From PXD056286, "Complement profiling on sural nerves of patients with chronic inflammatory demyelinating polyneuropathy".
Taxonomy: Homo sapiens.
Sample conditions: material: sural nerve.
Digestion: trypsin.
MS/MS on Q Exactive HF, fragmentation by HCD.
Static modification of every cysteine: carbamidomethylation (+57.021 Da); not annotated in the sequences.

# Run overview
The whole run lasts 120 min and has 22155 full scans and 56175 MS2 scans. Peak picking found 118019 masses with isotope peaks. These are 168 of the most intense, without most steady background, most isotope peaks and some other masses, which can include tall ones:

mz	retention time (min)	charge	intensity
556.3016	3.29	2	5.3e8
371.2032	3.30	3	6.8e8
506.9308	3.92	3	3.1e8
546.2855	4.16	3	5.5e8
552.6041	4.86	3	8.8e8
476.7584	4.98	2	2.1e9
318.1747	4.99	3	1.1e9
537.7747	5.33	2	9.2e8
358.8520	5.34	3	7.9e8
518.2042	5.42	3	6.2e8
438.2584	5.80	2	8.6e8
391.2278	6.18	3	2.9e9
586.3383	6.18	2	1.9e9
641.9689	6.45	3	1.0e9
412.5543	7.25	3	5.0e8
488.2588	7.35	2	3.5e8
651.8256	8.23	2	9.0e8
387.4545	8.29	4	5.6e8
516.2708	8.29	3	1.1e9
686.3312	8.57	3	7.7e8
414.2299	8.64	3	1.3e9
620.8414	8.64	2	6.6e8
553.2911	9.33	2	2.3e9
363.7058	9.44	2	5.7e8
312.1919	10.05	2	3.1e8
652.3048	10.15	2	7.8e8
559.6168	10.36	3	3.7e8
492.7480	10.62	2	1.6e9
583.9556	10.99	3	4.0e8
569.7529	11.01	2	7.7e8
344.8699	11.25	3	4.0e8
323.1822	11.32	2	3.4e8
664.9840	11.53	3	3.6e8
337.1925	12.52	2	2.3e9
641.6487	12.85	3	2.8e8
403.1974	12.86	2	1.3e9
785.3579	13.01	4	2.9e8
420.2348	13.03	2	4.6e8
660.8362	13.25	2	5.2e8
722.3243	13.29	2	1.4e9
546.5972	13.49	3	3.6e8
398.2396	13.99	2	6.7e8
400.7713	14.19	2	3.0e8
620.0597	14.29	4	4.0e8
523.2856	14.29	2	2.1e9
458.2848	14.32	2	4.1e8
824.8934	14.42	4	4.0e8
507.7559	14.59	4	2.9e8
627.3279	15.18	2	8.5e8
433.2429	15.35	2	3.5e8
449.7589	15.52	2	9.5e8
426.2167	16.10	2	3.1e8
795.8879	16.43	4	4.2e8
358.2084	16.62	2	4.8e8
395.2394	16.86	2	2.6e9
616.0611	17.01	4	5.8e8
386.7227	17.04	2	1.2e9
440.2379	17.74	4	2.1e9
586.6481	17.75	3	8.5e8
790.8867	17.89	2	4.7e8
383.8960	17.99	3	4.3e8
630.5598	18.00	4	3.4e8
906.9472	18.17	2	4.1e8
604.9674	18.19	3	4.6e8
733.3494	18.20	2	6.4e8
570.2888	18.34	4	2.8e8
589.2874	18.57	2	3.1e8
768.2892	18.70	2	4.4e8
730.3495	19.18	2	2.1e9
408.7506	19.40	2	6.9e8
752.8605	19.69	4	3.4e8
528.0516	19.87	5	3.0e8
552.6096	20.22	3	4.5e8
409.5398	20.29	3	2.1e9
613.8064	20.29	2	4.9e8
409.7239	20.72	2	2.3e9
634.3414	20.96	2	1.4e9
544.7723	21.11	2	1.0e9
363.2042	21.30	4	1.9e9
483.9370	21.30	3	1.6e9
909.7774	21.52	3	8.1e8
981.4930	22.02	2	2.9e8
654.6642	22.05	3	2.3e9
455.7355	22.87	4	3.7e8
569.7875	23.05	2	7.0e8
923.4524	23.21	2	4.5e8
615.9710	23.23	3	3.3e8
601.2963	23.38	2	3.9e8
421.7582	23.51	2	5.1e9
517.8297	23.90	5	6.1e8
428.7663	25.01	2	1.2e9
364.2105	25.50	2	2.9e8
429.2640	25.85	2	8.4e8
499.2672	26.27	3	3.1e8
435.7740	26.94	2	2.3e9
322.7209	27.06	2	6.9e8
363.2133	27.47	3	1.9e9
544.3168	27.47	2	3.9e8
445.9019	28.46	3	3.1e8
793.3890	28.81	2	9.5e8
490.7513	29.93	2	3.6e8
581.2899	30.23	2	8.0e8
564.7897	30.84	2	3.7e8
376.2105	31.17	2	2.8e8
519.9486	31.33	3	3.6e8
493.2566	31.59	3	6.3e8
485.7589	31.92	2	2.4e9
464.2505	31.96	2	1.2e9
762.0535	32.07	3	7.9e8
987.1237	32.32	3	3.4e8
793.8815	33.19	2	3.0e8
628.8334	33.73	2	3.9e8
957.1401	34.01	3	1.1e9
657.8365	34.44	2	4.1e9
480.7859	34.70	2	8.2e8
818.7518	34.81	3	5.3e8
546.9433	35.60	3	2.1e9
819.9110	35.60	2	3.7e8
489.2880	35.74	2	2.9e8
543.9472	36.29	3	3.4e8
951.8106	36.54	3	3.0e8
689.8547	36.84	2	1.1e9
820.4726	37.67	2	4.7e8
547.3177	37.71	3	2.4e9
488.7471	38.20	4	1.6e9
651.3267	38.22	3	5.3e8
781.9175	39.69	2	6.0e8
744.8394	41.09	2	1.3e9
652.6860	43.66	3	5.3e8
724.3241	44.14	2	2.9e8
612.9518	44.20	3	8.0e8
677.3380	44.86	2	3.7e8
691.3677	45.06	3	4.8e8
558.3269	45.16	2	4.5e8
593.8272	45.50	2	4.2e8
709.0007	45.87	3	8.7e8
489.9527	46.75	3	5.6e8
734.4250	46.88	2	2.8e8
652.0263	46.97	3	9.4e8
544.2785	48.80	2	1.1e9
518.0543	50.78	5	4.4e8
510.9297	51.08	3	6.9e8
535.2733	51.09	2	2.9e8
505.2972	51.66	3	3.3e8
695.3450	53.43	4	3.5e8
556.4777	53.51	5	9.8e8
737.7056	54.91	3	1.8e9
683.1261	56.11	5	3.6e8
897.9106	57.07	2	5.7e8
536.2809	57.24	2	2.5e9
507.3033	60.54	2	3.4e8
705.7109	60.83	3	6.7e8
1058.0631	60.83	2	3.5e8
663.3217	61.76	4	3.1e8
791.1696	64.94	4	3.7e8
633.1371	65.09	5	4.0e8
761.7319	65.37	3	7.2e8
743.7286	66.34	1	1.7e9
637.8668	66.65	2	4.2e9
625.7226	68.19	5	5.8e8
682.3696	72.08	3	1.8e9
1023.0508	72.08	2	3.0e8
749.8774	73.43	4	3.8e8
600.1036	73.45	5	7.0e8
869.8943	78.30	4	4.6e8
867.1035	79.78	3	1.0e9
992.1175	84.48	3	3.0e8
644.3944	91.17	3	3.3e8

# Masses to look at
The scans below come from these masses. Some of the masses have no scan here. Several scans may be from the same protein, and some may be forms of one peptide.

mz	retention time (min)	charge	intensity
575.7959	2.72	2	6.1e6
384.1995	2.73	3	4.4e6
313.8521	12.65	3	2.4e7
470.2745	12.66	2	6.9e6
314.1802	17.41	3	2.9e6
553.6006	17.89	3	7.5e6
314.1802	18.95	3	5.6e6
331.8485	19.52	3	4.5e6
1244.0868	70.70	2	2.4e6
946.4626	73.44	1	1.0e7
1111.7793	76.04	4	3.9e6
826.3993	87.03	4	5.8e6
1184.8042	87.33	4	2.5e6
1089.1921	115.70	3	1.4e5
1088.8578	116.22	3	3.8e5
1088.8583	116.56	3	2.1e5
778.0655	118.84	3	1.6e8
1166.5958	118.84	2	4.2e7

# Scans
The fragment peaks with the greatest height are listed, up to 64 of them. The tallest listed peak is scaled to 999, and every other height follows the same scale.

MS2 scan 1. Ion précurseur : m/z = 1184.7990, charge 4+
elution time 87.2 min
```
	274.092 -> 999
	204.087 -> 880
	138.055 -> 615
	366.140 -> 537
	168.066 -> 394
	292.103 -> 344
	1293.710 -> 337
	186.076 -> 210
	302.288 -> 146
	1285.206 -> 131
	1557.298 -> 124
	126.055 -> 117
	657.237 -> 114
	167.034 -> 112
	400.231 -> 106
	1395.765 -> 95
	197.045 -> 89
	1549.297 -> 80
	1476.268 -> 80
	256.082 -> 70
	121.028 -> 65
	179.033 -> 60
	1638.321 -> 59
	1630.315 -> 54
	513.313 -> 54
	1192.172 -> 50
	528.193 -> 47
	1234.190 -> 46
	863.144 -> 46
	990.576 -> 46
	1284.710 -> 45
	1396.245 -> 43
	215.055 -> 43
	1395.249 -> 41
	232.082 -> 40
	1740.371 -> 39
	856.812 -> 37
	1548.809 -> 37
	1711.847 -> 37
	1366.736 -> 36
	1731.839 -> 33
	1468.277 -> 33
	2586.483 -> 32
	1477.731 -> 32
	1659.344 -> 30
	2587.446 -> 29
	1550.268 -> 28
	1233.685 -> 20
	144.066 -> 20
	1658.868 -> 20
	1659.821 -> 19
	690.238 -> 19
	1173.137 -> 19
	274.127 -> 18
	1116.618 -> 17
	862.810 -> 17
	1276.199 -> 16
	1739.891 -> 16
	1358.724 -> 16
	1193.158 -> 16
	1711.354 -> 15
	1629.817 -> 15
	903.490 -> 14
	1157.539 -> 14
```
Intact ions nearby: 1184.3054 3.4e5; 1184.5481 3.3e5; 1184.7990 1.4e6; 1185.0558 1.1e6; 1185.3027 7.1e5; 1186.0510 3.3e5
Peak assignments: no ion series assigned
Peptide: no reliable match

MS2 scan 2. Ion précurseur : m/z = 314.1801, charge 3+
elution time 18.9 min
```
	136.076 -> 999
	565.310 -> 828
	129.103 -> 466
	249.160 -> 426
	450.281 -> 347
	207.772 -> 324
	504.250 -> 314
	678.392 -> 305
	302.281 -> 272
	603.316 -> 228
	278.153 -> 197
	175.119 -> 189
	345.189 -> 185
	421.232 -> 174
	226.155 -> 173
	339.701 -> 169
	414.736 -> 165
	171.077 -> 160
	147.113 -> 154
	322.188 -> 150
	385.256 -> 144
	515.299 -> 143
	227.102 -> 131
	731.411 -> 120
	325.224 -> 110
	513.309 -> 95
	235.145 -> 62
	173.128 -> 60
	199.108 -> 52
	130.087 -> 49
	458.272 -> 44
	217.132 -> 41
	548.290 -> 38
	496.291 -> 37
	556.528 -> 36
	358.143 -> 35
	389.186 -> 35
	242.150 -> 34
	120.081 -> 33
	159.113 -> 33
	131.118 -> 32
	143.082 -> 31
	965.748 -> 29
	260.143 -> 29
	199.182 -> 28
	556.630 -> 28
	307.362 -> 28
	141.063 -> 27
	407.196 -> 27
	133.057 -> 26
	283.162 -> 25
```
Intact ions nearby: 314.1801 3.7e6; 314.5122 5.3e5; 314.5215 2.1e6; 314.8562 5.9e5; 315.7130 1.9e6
Peak assignments:
  175.119 y(1) +R
  322.188 y(2) +F
  450.281 y(3) +K
  565.310 y(4) +N[Deamidated]
  283.162 y(4)++
  678.392 y(5) +L
  339.701 y(5)++
  421.232 y(6)++ +Y
  217.132 y(3)-NH3++
  548.290 y(4)-NH3
  235.145 a(2)
  120.081 F immonium
  136.076 Y immonium
Peptide: VYLN[Deamidated]KFR, probability 99%
From: Collagen alpha-3(VI) chain (COL6A3, P12111)

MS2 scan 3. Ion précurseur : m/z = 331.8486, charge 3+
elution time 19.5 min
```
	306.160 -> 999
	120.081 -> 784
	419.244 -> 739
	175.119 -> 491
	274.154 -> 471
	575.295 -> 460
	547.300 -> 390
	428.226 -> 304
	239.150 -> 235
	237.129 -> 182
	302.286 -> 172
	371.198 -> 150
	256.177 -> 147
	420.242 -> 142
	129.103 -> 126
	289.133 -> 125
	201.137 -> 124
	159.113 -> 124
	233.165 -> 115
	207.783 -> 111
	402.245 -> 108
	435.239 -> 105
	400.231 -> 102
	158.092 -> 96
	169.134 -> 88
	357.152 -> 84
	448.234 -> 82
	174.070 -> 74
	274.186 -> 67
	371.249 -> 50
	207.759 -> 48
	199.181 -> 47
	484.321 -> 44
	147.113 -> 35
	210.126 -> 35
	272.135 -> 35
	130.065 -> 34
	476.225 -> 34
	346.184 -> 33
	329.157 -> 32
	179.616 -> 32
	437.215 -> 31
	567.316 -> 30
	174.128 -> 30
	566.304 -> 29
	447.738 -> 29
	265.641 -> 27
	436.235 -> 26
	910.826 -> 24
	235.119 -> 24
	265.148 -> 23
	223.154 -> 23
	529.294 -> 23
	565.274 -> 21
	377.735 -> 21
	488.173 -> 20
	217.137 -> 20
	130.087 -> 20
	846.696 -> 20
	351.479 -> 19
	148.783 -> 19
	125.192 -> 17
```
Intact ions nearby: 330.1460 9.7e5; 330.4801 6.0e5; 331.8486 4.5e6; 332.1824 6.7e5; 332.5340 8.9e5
Peak assignments:
  175.119 y(1) +R
  306.160 y(2) +M
  419.244 y(3) +L
  210.126 y(3)++
  447.738 y(7)++
  256.177 b(2) +VR
  428.226 b(4) +N[Deamidated]G
  575.295 b(5) +F
  158.092 y(1)-NH3
  289.133 y(2)-NH3
  239.150 b(2)-NH3
  120.081 b(2)-NH3++
  400.231 a(4)
  547.300 a(5)
  272.135 int(RN[Deamidated])
  329.157 int(RN[Deamidated]G)
  476.225 int(RN[Deamidated]GF)
Peptide: VRN[Deamidated]GFLMR, probability 98%
From: Collagen alpha-3(VI) chain (COL6A3, P12111)

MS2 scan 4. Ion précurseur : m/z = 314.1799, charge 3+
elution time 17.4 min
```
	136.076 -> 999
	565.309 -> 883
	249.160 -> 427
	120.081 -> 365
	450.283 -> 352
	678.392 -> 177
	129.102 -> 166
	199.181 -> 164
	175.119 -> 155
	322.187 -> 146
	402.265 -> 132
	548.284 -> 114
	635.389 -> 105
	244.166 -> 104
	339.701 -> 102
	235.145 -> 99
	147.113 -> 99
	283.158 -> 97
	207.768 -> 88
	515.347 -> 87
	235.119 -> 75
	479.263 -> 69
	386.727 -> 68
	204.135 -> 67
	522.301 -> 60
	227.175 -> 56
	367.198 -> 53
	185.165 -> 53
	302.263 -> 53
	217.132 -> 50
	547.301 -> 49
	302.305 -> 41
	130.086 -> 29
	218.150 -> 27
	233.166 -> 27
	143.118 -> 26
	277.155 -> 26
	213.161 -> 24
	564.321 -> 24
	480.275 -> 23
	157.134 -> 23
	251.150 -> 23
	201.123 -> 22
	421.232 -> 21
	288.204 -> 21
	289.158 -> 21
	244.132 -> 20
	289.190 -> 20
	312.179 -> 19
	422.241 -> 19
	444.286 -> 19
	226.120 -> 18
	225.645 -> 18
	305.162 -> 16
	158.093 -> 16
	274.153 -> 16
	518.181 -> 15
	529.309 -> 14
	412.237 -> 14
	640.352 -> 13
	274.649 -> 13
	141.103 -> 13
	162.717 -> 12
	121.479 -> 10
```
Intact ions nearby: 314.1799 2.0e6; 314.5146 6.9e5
The same precursor as scan 2, but 2 min earlier. Shared peaks include scan 2's y(1), y(2), y(3), y(4), y(4)++, y(5), y(5)++ and y(6)++.
Peak assignments:
  175.119 y(1) +R
  322.187 y(2) +F
  450.283 y(3) +K
  225.645 y(3)++
  565.309 y(4) +N[Deamidated]
  283.158 y(4)++
  678.392 y(5) +L
  339.701 y(5)++
  421.232 y(6)++ +Y
  158.093 y(1)-NH3
  305.162 y(2)-NH3
  217.132 y(3)-NH3++
  547.301 y(4)-H2O
  548.284 y(4)-NH3
  274.649 y(4)-NH3++
  235.145 a(2)
  244.132 int(N[Deamidated]K)
  249.160 int(YL-CO)
  277.155 int(YL)
  120.081 F immonium
  136.076 Y immonium
Peptide: VYLN[Deamidated]KFR, probability 99%
From: Collagen alpha-3(VI) chain (COL6A3, P12111)

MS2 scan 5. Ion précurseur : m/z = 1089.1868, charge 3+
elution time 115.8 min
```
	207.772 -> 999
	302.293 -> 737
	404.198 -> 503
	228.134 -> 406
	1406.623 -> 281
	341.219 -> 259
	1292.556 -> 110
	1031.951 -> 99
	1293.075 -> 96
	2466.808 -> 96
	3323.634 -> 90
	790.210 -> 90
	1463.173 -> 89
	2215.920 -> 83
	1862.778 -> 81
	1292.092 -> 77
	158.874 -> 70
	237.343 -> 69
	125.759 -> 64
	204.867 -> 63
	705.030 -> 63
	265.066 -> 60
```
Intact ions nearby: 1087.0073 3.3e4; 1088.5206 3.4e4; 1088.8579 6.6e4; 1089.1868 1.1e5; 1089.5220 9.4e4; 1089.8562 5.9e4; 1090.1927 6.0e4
Peak assignments:
  404.198 y(3) +PCK
  1292.556 y(22)++
  1406.623 y(24)++ +DL
  1463.173 y(25)++ +L
  228.134 b(2) +LN
  341.219 b(3) +L
Peptide: LNLLDLDYELAEQLDN[Deamidated]IAEKACCGVPCK, probability 35%; LNLLDLDYELAEQ[Deamidated]LDNIAEKACCGVPCK, probability 15%; another sequence or form, probability 50%
From: Collagen alpha-3(VI) chain (COL6A3, P12111), if the peptide is right

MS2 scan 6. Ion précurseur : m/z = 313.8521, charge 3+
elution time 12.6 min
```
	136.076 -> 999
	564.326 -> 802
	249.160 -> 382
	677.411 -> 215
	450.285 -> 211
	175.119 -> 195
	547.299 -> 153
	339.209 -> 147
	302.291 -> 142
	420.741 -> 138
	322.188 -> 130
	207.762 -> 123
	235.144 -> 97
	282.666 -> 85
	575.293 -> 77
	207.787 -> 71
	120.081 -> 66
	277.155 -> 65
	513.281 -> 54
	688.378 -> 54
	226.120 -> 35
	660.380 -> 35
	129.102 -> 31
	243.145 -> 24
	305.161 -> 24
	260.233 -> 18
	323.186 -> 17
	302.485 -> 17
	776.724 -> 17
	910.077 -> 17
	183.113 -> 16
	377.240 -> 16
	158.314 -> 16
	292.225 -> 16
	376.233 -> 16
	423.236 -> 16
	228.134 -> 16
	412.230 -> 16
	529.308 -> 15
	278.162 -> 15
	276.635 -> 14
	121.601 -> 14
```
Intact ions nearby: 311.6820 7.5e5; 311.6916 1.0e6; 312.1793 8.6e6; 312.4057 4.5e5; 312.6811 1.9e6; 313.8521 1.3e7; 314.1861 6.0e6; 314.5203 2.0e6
Against scan 4, the neutral mass is about 0.98 Da lighter. The peaks in common include scan 4's y(1), y(2) and y(3). Shifted by that mass, divided by the ion's charge: that scan's y(4) to 564.326, y(4)++ to 282.666, y(5) to 677.411, y(5)++ to 339.209, y(6)++ to 420.741.
Peak assignments:
  175.119 y(1) +R
  322.188 y(2) +F
  450.285 y(3) +K
  564.326 y(4) +N
  282.666 y(4)++
  677.411 y(5) +L
  339.209 y(5)++
  420.741 y(6)++ +Y
  305.161 y(2)-NH3
  547.299 y(4)-NH3
  660.380 y(5)-NH3
  412.230 y(6)-NH3++
  235.144 a(2)
  228.134 int(LN)
  243.145 int(NK)
  249.160 int(YL-CO)
  277.155 int(YL)
  120.081 F immonium
  136.076 Y immonium
Peptide: VYLNKFR, probability 99%
From: Collagen alpha-3(VI) chain (COL6A3, P12111)

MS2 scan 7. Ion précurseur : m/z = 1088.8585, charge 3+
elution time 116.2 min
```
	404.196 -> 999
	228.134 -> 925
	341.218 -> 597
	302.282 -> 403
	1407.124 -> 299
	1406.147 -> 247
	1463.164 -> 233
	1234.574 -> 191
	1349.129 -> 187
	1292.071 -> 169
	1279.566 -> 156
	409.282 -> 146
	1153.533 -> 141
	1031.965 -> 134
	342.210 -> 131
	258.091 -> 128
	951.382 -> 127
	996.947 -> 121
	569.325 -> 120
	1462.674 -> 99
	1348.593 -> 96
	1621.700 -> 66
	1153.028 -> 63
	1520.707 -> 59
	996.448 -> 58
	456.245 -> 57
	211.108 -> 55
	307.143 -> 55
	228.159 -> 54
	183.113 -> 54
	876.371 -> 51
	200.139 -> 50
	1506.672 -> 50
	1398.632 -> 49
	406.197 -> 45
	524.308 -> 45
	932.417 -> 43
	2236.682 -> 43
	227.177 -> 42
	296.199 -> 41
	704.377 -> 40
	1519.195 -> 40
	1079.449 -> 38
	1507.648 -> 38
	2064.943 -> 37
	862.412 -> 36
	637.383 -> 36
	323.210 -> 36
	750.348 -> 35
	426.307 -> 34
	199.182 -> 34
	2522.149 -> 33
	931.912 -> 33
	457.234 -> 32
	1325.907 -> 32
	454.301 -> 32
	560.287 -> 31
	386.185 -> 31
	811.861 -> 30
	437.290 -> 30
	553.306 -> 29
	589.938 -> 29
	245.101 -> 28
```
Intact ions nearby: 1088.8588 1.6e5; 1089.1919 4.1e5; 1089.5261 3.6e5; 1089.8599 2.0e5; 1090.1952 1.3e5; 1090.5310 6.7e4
Peak assignments:
  307.143 y(2) +CK
  404.196 y(3) +P
  560.287 y(5) +GV
  951.382 y(8) +ACC
  1279.566 y(11) +AEK
  1506.672 y(13) +NI
  1621.700 y(14) +D
  996.448 y(17)++ +EQL
  1031.965 y(18)++ +A
  1153.028 y(20)++ +EL
  1234.574 y(21)++ +Y
  1292.071 y(22)++ +D
  1406.147 y(24)++ +DL
  1462.674 y(25)++ +L
  1519.195 y(26)++ +L
  228.134 b(2) +LN
  341.218 b(3) +L
  454.301 b(4) +L
  569.325 b(5) +D
  386.185 y(3)-H2O
  211.108 b(2)-NH3
  323.210 b(3)-H2O
  200.139 a(2)
  426.307 a(4)
  227.177 int(LL)
  258.091 int(PC)
  406.197 int(YEL)
  456.245 int(NLLD)
  996.947 y(17)++ isotope
  1153.533 y(20)++ isotope
  1463.164 y(25)++ isotope
Peptide: LNLLDLDYELAEQLDNIAEKACCGVPCK, probability 99%
From: Collagen alpha-3(VI) chain (COL6A3, P12111)

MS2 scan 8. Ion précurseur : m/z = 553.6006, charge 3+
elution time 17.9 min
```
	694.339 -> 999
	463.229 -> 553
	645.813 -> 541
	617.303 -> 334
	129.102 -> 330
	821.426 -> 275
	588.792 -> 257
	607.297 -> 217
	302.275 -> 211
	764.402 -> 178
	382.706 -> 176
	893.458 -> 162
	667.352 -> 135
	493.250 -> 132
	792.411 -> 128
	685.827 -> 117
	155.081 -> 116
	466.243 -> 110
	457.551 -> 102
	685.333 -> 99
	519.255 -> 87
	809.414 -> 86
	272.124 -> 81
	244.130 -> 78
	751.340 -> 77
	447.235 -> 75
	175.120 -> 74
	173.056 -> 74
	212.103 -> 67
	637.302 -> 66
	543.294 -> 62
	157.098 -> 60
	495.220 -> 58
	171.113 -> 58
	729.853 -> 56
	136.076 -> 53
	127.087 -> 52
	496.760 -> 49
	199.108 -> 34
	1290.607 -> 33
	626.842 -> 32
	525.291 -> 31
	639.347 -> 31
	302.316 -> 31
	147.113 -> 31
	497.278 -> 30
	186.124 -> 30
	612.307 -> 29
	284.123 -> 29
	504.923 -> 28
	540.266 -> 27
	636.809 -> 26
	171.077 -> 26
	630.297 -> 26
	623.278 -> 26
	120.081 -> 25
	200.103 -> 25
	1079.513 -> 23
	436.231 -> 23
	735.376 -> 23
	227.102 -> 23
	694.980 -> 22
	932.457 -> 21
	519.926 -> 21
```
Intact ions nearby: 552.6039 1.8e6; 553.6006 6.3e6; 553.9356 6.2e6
Peak assignments:
  175.120 y(1) +R
  436.231 y(4) +GFG
  493.250 y(5) +G
  607.297 y(6) +N
  735.376 y(7) +K
  792.411 y(8) +G
  893.458 y(9) +T
  447.235 y(9)++
  1079.513 y(11) +GE
  540.266 y(11)++
  588.792 y(12)++ +P
  617.303 y(13)++ +G
  1290.607 y(14) +G
  645.813 y(14)++
  694.339 y(15)++ +P
  463.229 y(15)+++
  173.056 b(2) +DG
  272.124 b(3) +V
  637.302 b(8)
  636.809 y(14)-H2O++
  685.333 y(15)-H2O++
  685.827 y(15)-NH3++
  244.130 a(3)
  127.087 int(PG-CO)
  129.102 int(GV-CO)
  155.081 int(PG)
  157.098 int(GV)
  186.124 int(GK)
  212.103 int(PGG)
  284.123 int(PGE)
  495.220 int(PGGPGE)
  120.081 F immonium
Peptide: DGVPGGPGETGKNGGFGR, probability 99%
From: Collagen alpha-3(VI) chain (COL6A3, P12111)

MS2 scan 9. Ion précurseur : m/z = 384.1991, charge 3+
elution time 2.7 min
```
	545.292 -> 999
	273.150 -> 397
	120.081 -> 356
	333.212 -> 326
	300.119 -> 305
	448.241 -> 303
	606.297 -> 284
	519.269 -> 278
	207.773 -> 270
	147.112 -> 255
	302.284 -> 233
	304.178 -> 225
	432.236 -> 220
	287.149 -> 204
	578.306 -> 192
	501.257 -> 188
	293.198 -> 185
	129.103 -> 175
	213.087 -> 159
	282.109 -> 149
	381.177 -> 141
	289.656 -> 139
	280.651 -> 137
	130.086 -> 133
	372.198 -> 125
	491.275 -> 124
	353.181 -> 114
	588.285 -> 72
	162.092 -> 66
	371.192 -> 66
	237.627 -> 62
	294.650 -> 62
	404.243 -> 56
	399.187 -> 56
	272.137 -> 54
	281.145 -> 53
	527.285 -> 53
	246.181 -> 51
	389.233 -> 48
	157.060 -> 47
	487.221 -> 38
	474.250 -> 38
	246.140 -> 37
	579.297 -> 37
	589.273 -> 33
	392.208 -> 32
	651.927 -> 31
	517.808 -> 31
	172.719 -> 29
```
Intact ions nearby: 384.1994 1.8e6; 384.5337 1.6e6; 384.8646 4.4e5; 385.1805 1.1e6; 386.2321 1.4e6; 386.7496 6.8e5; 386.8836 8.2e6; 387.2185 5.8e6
Peak assignments:
  147.112 y(1) +K
  246.181 y(2) +V
  333.212 y(3) +S
  448.241 y(4) +D
  545.292 y(5) +P
  273.150 y(5)++
  304.178 b(2) +FR
  432.236 b(3) +Q
  519.269 b(4) +S
  606.297 b(5) +S
  129.103 y(1)-H2O
  130.086 y(1)-NH3
  527.285 y(5)-H2O
  287.149 b(2)-NH3
  501.257 b(4)-H2O
  588.285 b(5)-H2O
  589.273 b(5)-NH3
  294.650 b(5)-H2O++
  404.243 a(3)
  491.275 a(4)
  578.306 a(5)
  213.087 int(PD)
  282.109 int(SPD-H2O)
  300.119 int(SPD)
  372.198 int(RQS)
  399.187 int(PDSV)
  120.081 F immonium
Peptide: FRQSSPDSVK, probability 99%
From: Collagen alpha-3(VI) chain (COL6A3, P12111)

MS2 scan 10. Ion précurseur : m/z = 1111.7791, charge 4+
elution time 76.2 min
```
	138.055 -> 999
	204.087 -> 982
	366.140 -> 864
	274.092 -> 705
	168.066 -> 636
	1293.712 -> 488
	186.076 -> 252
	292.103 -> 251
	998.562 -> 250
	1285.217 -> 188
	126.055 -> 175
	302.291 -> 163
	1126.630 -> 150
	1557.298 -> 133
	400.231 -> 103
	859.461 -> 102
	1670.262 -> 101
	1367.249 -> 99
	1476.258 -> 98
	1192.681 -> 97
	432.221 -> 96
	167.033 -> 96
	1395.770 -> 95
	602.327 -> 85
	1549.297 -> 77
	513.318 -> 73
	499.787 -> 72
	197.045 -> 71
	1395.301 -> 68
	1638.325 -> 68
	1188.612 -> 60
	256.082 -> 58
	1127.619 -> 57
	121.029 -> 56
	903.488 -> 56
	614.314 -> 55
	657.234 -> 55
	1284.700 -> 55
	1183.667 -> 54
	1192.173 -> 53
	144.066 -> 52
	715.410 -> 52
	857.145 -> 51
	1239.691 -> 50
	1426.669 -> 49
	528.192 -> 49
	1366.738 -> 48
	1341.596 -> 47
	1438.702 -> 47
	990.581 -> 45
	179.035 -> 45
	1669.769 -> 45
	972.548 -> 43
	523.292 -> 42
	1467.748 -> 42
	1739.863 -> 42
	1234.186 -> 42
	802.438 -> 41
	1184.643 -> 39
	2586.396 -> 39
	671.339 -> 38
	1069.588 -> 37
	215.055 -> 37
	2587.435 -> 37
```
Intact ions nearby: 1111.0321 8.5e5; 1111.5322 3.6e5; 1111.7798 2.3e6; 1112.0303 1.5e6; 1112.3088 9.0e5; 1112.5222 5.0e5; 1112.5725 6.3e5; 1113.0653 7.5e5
Peak assignments: no ion series assigned
Peptide: none found

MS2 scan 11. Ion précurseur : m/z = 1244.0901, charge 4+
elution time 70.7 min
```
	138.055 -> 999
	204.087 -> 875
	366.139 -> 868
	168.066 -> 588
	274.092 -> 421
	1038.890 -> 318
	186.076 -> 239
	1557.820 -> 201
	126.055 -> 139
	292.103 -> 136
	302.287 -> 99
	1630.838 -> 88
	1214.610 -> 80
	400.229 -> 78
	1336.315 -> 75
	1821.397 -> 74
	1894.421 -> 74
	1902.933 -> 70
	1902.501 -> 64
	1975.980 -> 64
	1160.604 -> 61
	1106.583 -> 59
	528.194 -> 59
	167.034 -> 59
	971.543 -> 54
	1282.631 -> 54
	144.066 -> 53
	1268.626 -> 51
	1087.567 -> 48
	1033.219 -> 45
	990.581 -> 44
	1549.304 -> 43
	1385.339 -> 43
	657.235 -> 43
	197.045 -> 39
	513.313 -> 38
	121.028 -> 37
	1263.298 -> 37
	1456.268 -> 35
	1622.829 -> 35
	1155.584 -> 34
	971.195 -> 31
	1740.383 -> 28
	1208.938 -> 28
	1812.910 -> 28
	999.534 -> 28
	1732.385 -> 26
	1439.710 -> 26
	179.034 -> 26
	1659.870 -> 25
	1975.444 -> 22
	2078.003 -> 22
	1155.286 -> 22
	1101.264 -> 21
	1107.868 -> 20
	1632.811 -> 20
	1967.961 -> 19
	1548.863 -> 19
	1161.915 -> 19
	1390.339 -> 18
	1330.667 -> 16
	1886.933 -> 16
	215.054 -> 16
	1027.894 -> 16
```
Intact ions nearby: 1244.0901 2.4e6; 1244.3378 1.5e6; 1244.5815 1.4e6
Peak assignments: no ion series assigned
Peptide: unassigned

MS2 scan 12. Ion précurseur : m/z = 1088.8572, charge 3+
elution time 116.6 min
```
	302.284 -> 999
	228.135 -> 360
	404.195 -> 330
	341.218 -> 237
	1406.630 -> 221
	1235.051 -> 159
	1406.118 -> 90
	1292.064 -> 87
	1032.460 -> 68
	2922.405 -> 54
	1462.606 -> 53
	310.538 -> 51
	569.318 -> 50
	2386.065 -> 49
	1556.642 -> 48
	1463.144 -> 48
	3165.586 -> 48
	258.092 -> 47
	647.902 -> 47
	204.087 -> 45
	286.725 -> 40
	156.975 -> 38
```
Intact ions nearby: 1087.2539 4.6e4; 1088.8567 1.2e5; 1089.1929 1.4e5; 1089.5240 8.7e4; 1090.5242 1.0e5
The same precursor as scan 7 and at about the same time. Recurring here: that scan's b(2), b(3), b(5), y(3), y(22)++ and y(24)++.
Peak assignments:
  404.195 y(3) +PCK
  1292.064 y(22)++
  1406.118 y(24)++ +DL
  228.135 b(2) +LN
  341.218 b(3) +L
  569.318 b(5) +LD
  1406.630 y(24)++ isotope
Peptide: LNLLDLDYELAEQLDNIAEKACCGVPCK, probability 60%; another sequence or form, probability 40%
From: Collagen alpha-3(VI) chain (COL6A3, P12111), if the peptide is right

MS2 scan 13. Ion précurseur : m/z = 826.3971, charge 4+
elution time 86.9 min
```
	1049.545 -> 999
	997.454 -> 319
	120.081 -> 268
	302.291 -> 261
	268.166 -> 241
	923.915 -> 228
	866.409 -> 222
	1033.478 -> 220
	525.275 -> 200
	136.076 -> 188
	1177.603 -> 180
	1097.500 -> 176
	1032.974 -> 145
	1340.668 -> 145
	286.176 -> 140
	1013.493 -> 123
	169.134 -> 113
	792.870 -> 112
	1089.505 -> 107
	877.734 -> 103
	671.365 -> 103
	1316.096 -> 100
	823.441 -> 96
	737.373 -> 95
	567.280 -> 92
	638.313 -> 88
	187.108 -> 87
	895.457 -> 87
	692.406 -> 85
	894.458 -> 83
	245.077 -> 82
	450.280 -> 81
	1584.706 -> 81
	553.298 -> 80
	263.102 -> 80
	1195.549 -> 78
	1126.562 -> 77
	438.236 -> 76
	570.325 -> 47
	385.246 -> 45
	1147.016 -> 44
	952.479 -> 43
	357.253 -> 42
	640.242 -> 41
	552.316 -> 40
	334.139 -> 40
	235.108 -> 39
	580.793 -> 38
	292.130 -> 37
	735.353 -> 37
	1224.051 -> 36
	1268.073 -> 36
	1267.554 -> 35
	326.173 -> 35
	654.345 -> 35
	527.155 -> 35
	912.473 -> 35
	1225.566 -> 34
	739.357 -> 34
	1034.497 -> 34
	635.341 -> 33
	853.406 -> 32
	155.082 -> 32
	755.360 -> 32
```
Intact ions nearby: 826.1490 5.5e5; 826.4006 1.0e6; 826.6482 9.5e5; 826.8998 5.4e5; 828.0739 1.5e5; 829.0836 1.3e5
Peak assignments:
  450.280 y(3) +KFR
  692.406 y(5) +LE
  823.441 y(6) +M
  952.479 y(7) +E
  1049.545 y(8) +P
  525.275 y(8)++
  1177.603 y(9) +Q
  1340.668 y(10) +Y
  735.353 y(11)++ +E
  1584.706 y(12) +D
  792.870 y(12)++
  866.409 y(13)++ +F
  923.915 y(14)++ +D
  997.454 y(15)++ +F
  1032.974 y(16)++ +A
  1097.500 y(17)++ +E
  1147.016 y(18)++ +V
  1195.549 y(19)++ +P
  1224.051 y(20)++ +G
  1316.096 y(22)++ +PS
  877.734 y(22)+++
  187.108 b(2) +VS
  286.176 b(3) +V
  385.246 b(4) +V
  570.325 b(6) +AN
  671.365 b(7) +T
  912.473 b(10) +PSG
  580.793 y(9)-NH3++
  268.166 b(3)-H2O
  552.316 b(6)-H2O
  553.298 b(6)-NH3
  654.345 b(7)-NH3
  894.458 b(10)-H2O
  895.457 b(10)-NH3
  155.082 int(GP)
  235.108 int(FD-CO)
  245.077 int(DE)
  263.102 int(FD)
  292.130 int(YQ)
  334.139 int(AFD)
  438.236 int(PSGPV)
  120.081 F immonium
  136.076 Y immonium
  1033.478 y(16)++ isotope
Peptide: VSVVANTPSGPVEAFDFDEYQPEMLEKFR at M+1, probability 99%
From: Collagen alpha-3(VI) chain (COL6A3, P12111)

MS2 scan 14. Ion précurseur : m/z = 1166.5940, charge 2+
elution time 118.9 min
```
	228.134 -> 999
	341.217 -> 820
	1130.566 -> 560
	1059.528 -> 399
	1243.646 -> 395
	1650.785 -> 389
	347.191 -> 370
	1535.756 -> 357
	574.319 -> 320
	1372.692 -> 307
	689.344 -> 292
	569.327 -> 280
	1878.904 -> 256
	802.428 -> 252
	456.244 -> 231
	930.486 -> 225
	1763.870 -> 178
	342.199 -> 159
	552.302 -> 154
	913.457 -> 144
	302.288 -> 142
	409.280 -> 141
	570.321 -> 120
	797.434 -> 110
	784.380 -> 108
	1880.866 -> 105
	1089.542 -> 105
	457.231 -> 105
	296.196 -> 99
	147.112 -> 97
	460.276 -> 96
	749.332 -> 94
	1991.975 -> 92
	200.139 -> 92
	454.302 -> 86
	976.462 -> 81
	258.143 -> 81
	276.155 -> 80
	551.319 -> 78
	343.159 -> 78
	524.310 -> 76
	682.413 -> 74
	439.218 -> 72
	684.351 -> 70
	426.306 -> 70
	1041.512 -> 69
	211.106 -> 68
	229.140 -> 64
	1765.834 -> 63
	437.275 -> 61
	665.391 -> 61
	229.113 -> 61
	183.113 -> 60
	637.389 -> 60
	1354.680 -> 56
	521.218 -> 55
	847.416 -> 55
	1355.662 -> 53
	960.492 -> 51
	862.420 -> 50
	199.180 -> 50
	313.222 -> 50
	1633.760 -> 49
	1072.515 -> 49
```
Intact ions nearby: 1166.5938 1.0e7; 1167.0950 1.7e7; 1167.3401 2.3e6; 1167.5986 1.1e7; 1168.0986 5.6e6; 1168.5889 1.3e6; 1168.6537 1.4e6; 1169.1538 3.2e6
Compared with scan 7, the neutral mass is about 932.38 Da lighter. Shared peaks include that scan's b(2), b(3), b(4) and b(5). Shifted by that mass: scan 7's y(11) to 347.191 (y(3) here).
Peak assignments:
  147.112 y(1) +K
  276.155 y(2) +E
  347.191 y(3) +A
  460.276 y(4) +I
  574.319 y(5) +N
  689.344 y(6) +D
  802.428 y(7) +L
  930.486 y(8) +Q
  1059.528 y(9) +E
  1130.566 y(10) +A
  1243.646 y(11) +L
  1372.692 y(12) +E
  1535.756 y(13) +Y
  1650.785 y(14) +D
  1763.870 y(15) +L
  1878.904 y(16) +D
  1991.975 y(17) +L
  228.134 b(2) +LN
  341.217 b(3) +L
  454.302 b(4) +L
  569.327 b(5) +D
  682.413 b(6) +L
  797.434 b(7) +D
  1089.542 b(9) +YE
  258.143 y(2)-H2O
  913.457 y(8)-NH3
  1041.512 y(9)-H2O
  1354.680 y(12)-H2O
  1355.662 y(12)-NH3
  1633.760 y(14)-NH3
  211.106 b(2)-NH3
  437.275 b(4)-NH3
  551.319 b(5)-H2O
  552.302 b(5)-NH3
  665.391 b(6)-NH3
  1072.515 b(9)-NH3
  200.139 a(2)
  313.222 a(3)
  426.306 a(4)
  342.199 int(LLD)
  343.159 int(LDN)
  456.244 int(NLLD)
  457.231 int(LDLD)
Peptide: LNLLDLDYELAEQLDNIAEK, probability 90%
From: Collagen alpha-3(VI) chain (COL6A3, P12111)

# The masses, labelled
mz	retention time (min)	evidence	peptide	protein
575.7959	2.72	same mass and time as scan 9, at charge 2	FRQSSPDSVK	COL6A3
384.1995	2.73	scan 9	FRQSSPDSVK	COL6A3
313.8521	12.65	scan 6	VYLNKFR	COL6A3
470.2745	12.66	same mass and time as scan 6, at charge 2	VYLNKFR	COL6A3
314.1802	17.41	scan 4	VYLN[Deamidated]KFR	COL6A3
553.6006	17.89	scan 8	DGVPGGPGETGKNGGFGR	COL6A3
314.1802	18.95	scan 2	VYLN[Deamidated]KFR	COL6A3
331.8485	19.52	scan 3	VRN[Deamidated]GFLMR	COL6A3
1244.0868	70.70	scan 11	unassigned	-
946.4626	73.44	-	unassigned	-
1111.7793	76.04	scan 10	unassigned	-
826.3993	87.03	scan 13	VSVVANTPSGPVEAFDFDEYQPEMLEKFR at M+1	COL6A3
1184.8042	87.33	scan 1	unassigned	-
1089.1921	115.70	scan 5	LNLLDLDYELAEQLDN[Deamidated]IAEKACCGVPCK (only a guess)	COL6A3, if the peptide is right
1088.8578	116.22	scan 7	LNLLDLDYELAEQLDNIAEKACCGVPCK	COL6A3
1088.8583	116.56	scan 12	LNLLDLDYELAEQLDNIAEKACCGVPCK (uncertain)	COL6A3, if the peptide is right
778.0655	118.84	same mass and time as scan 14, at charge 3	LNLLDLDYELAEQLDNIAEK	COL6A3
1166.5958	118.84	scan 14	LNLLDLDYELAEQLDNIAEK	COL6A3

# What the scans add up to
- Scans 2, 3, 4, 6, 7, 8, 9, 13 and 14: 7 peptides of Collagen alpha-3(VI) chain (COL6A3, P12111). These scans cover residues 1887-1915, 1932-1946, 2008-2035, 2185-2202 and 2502-2509 of its 3177 residues. Scans 5 and 12 may belong here too.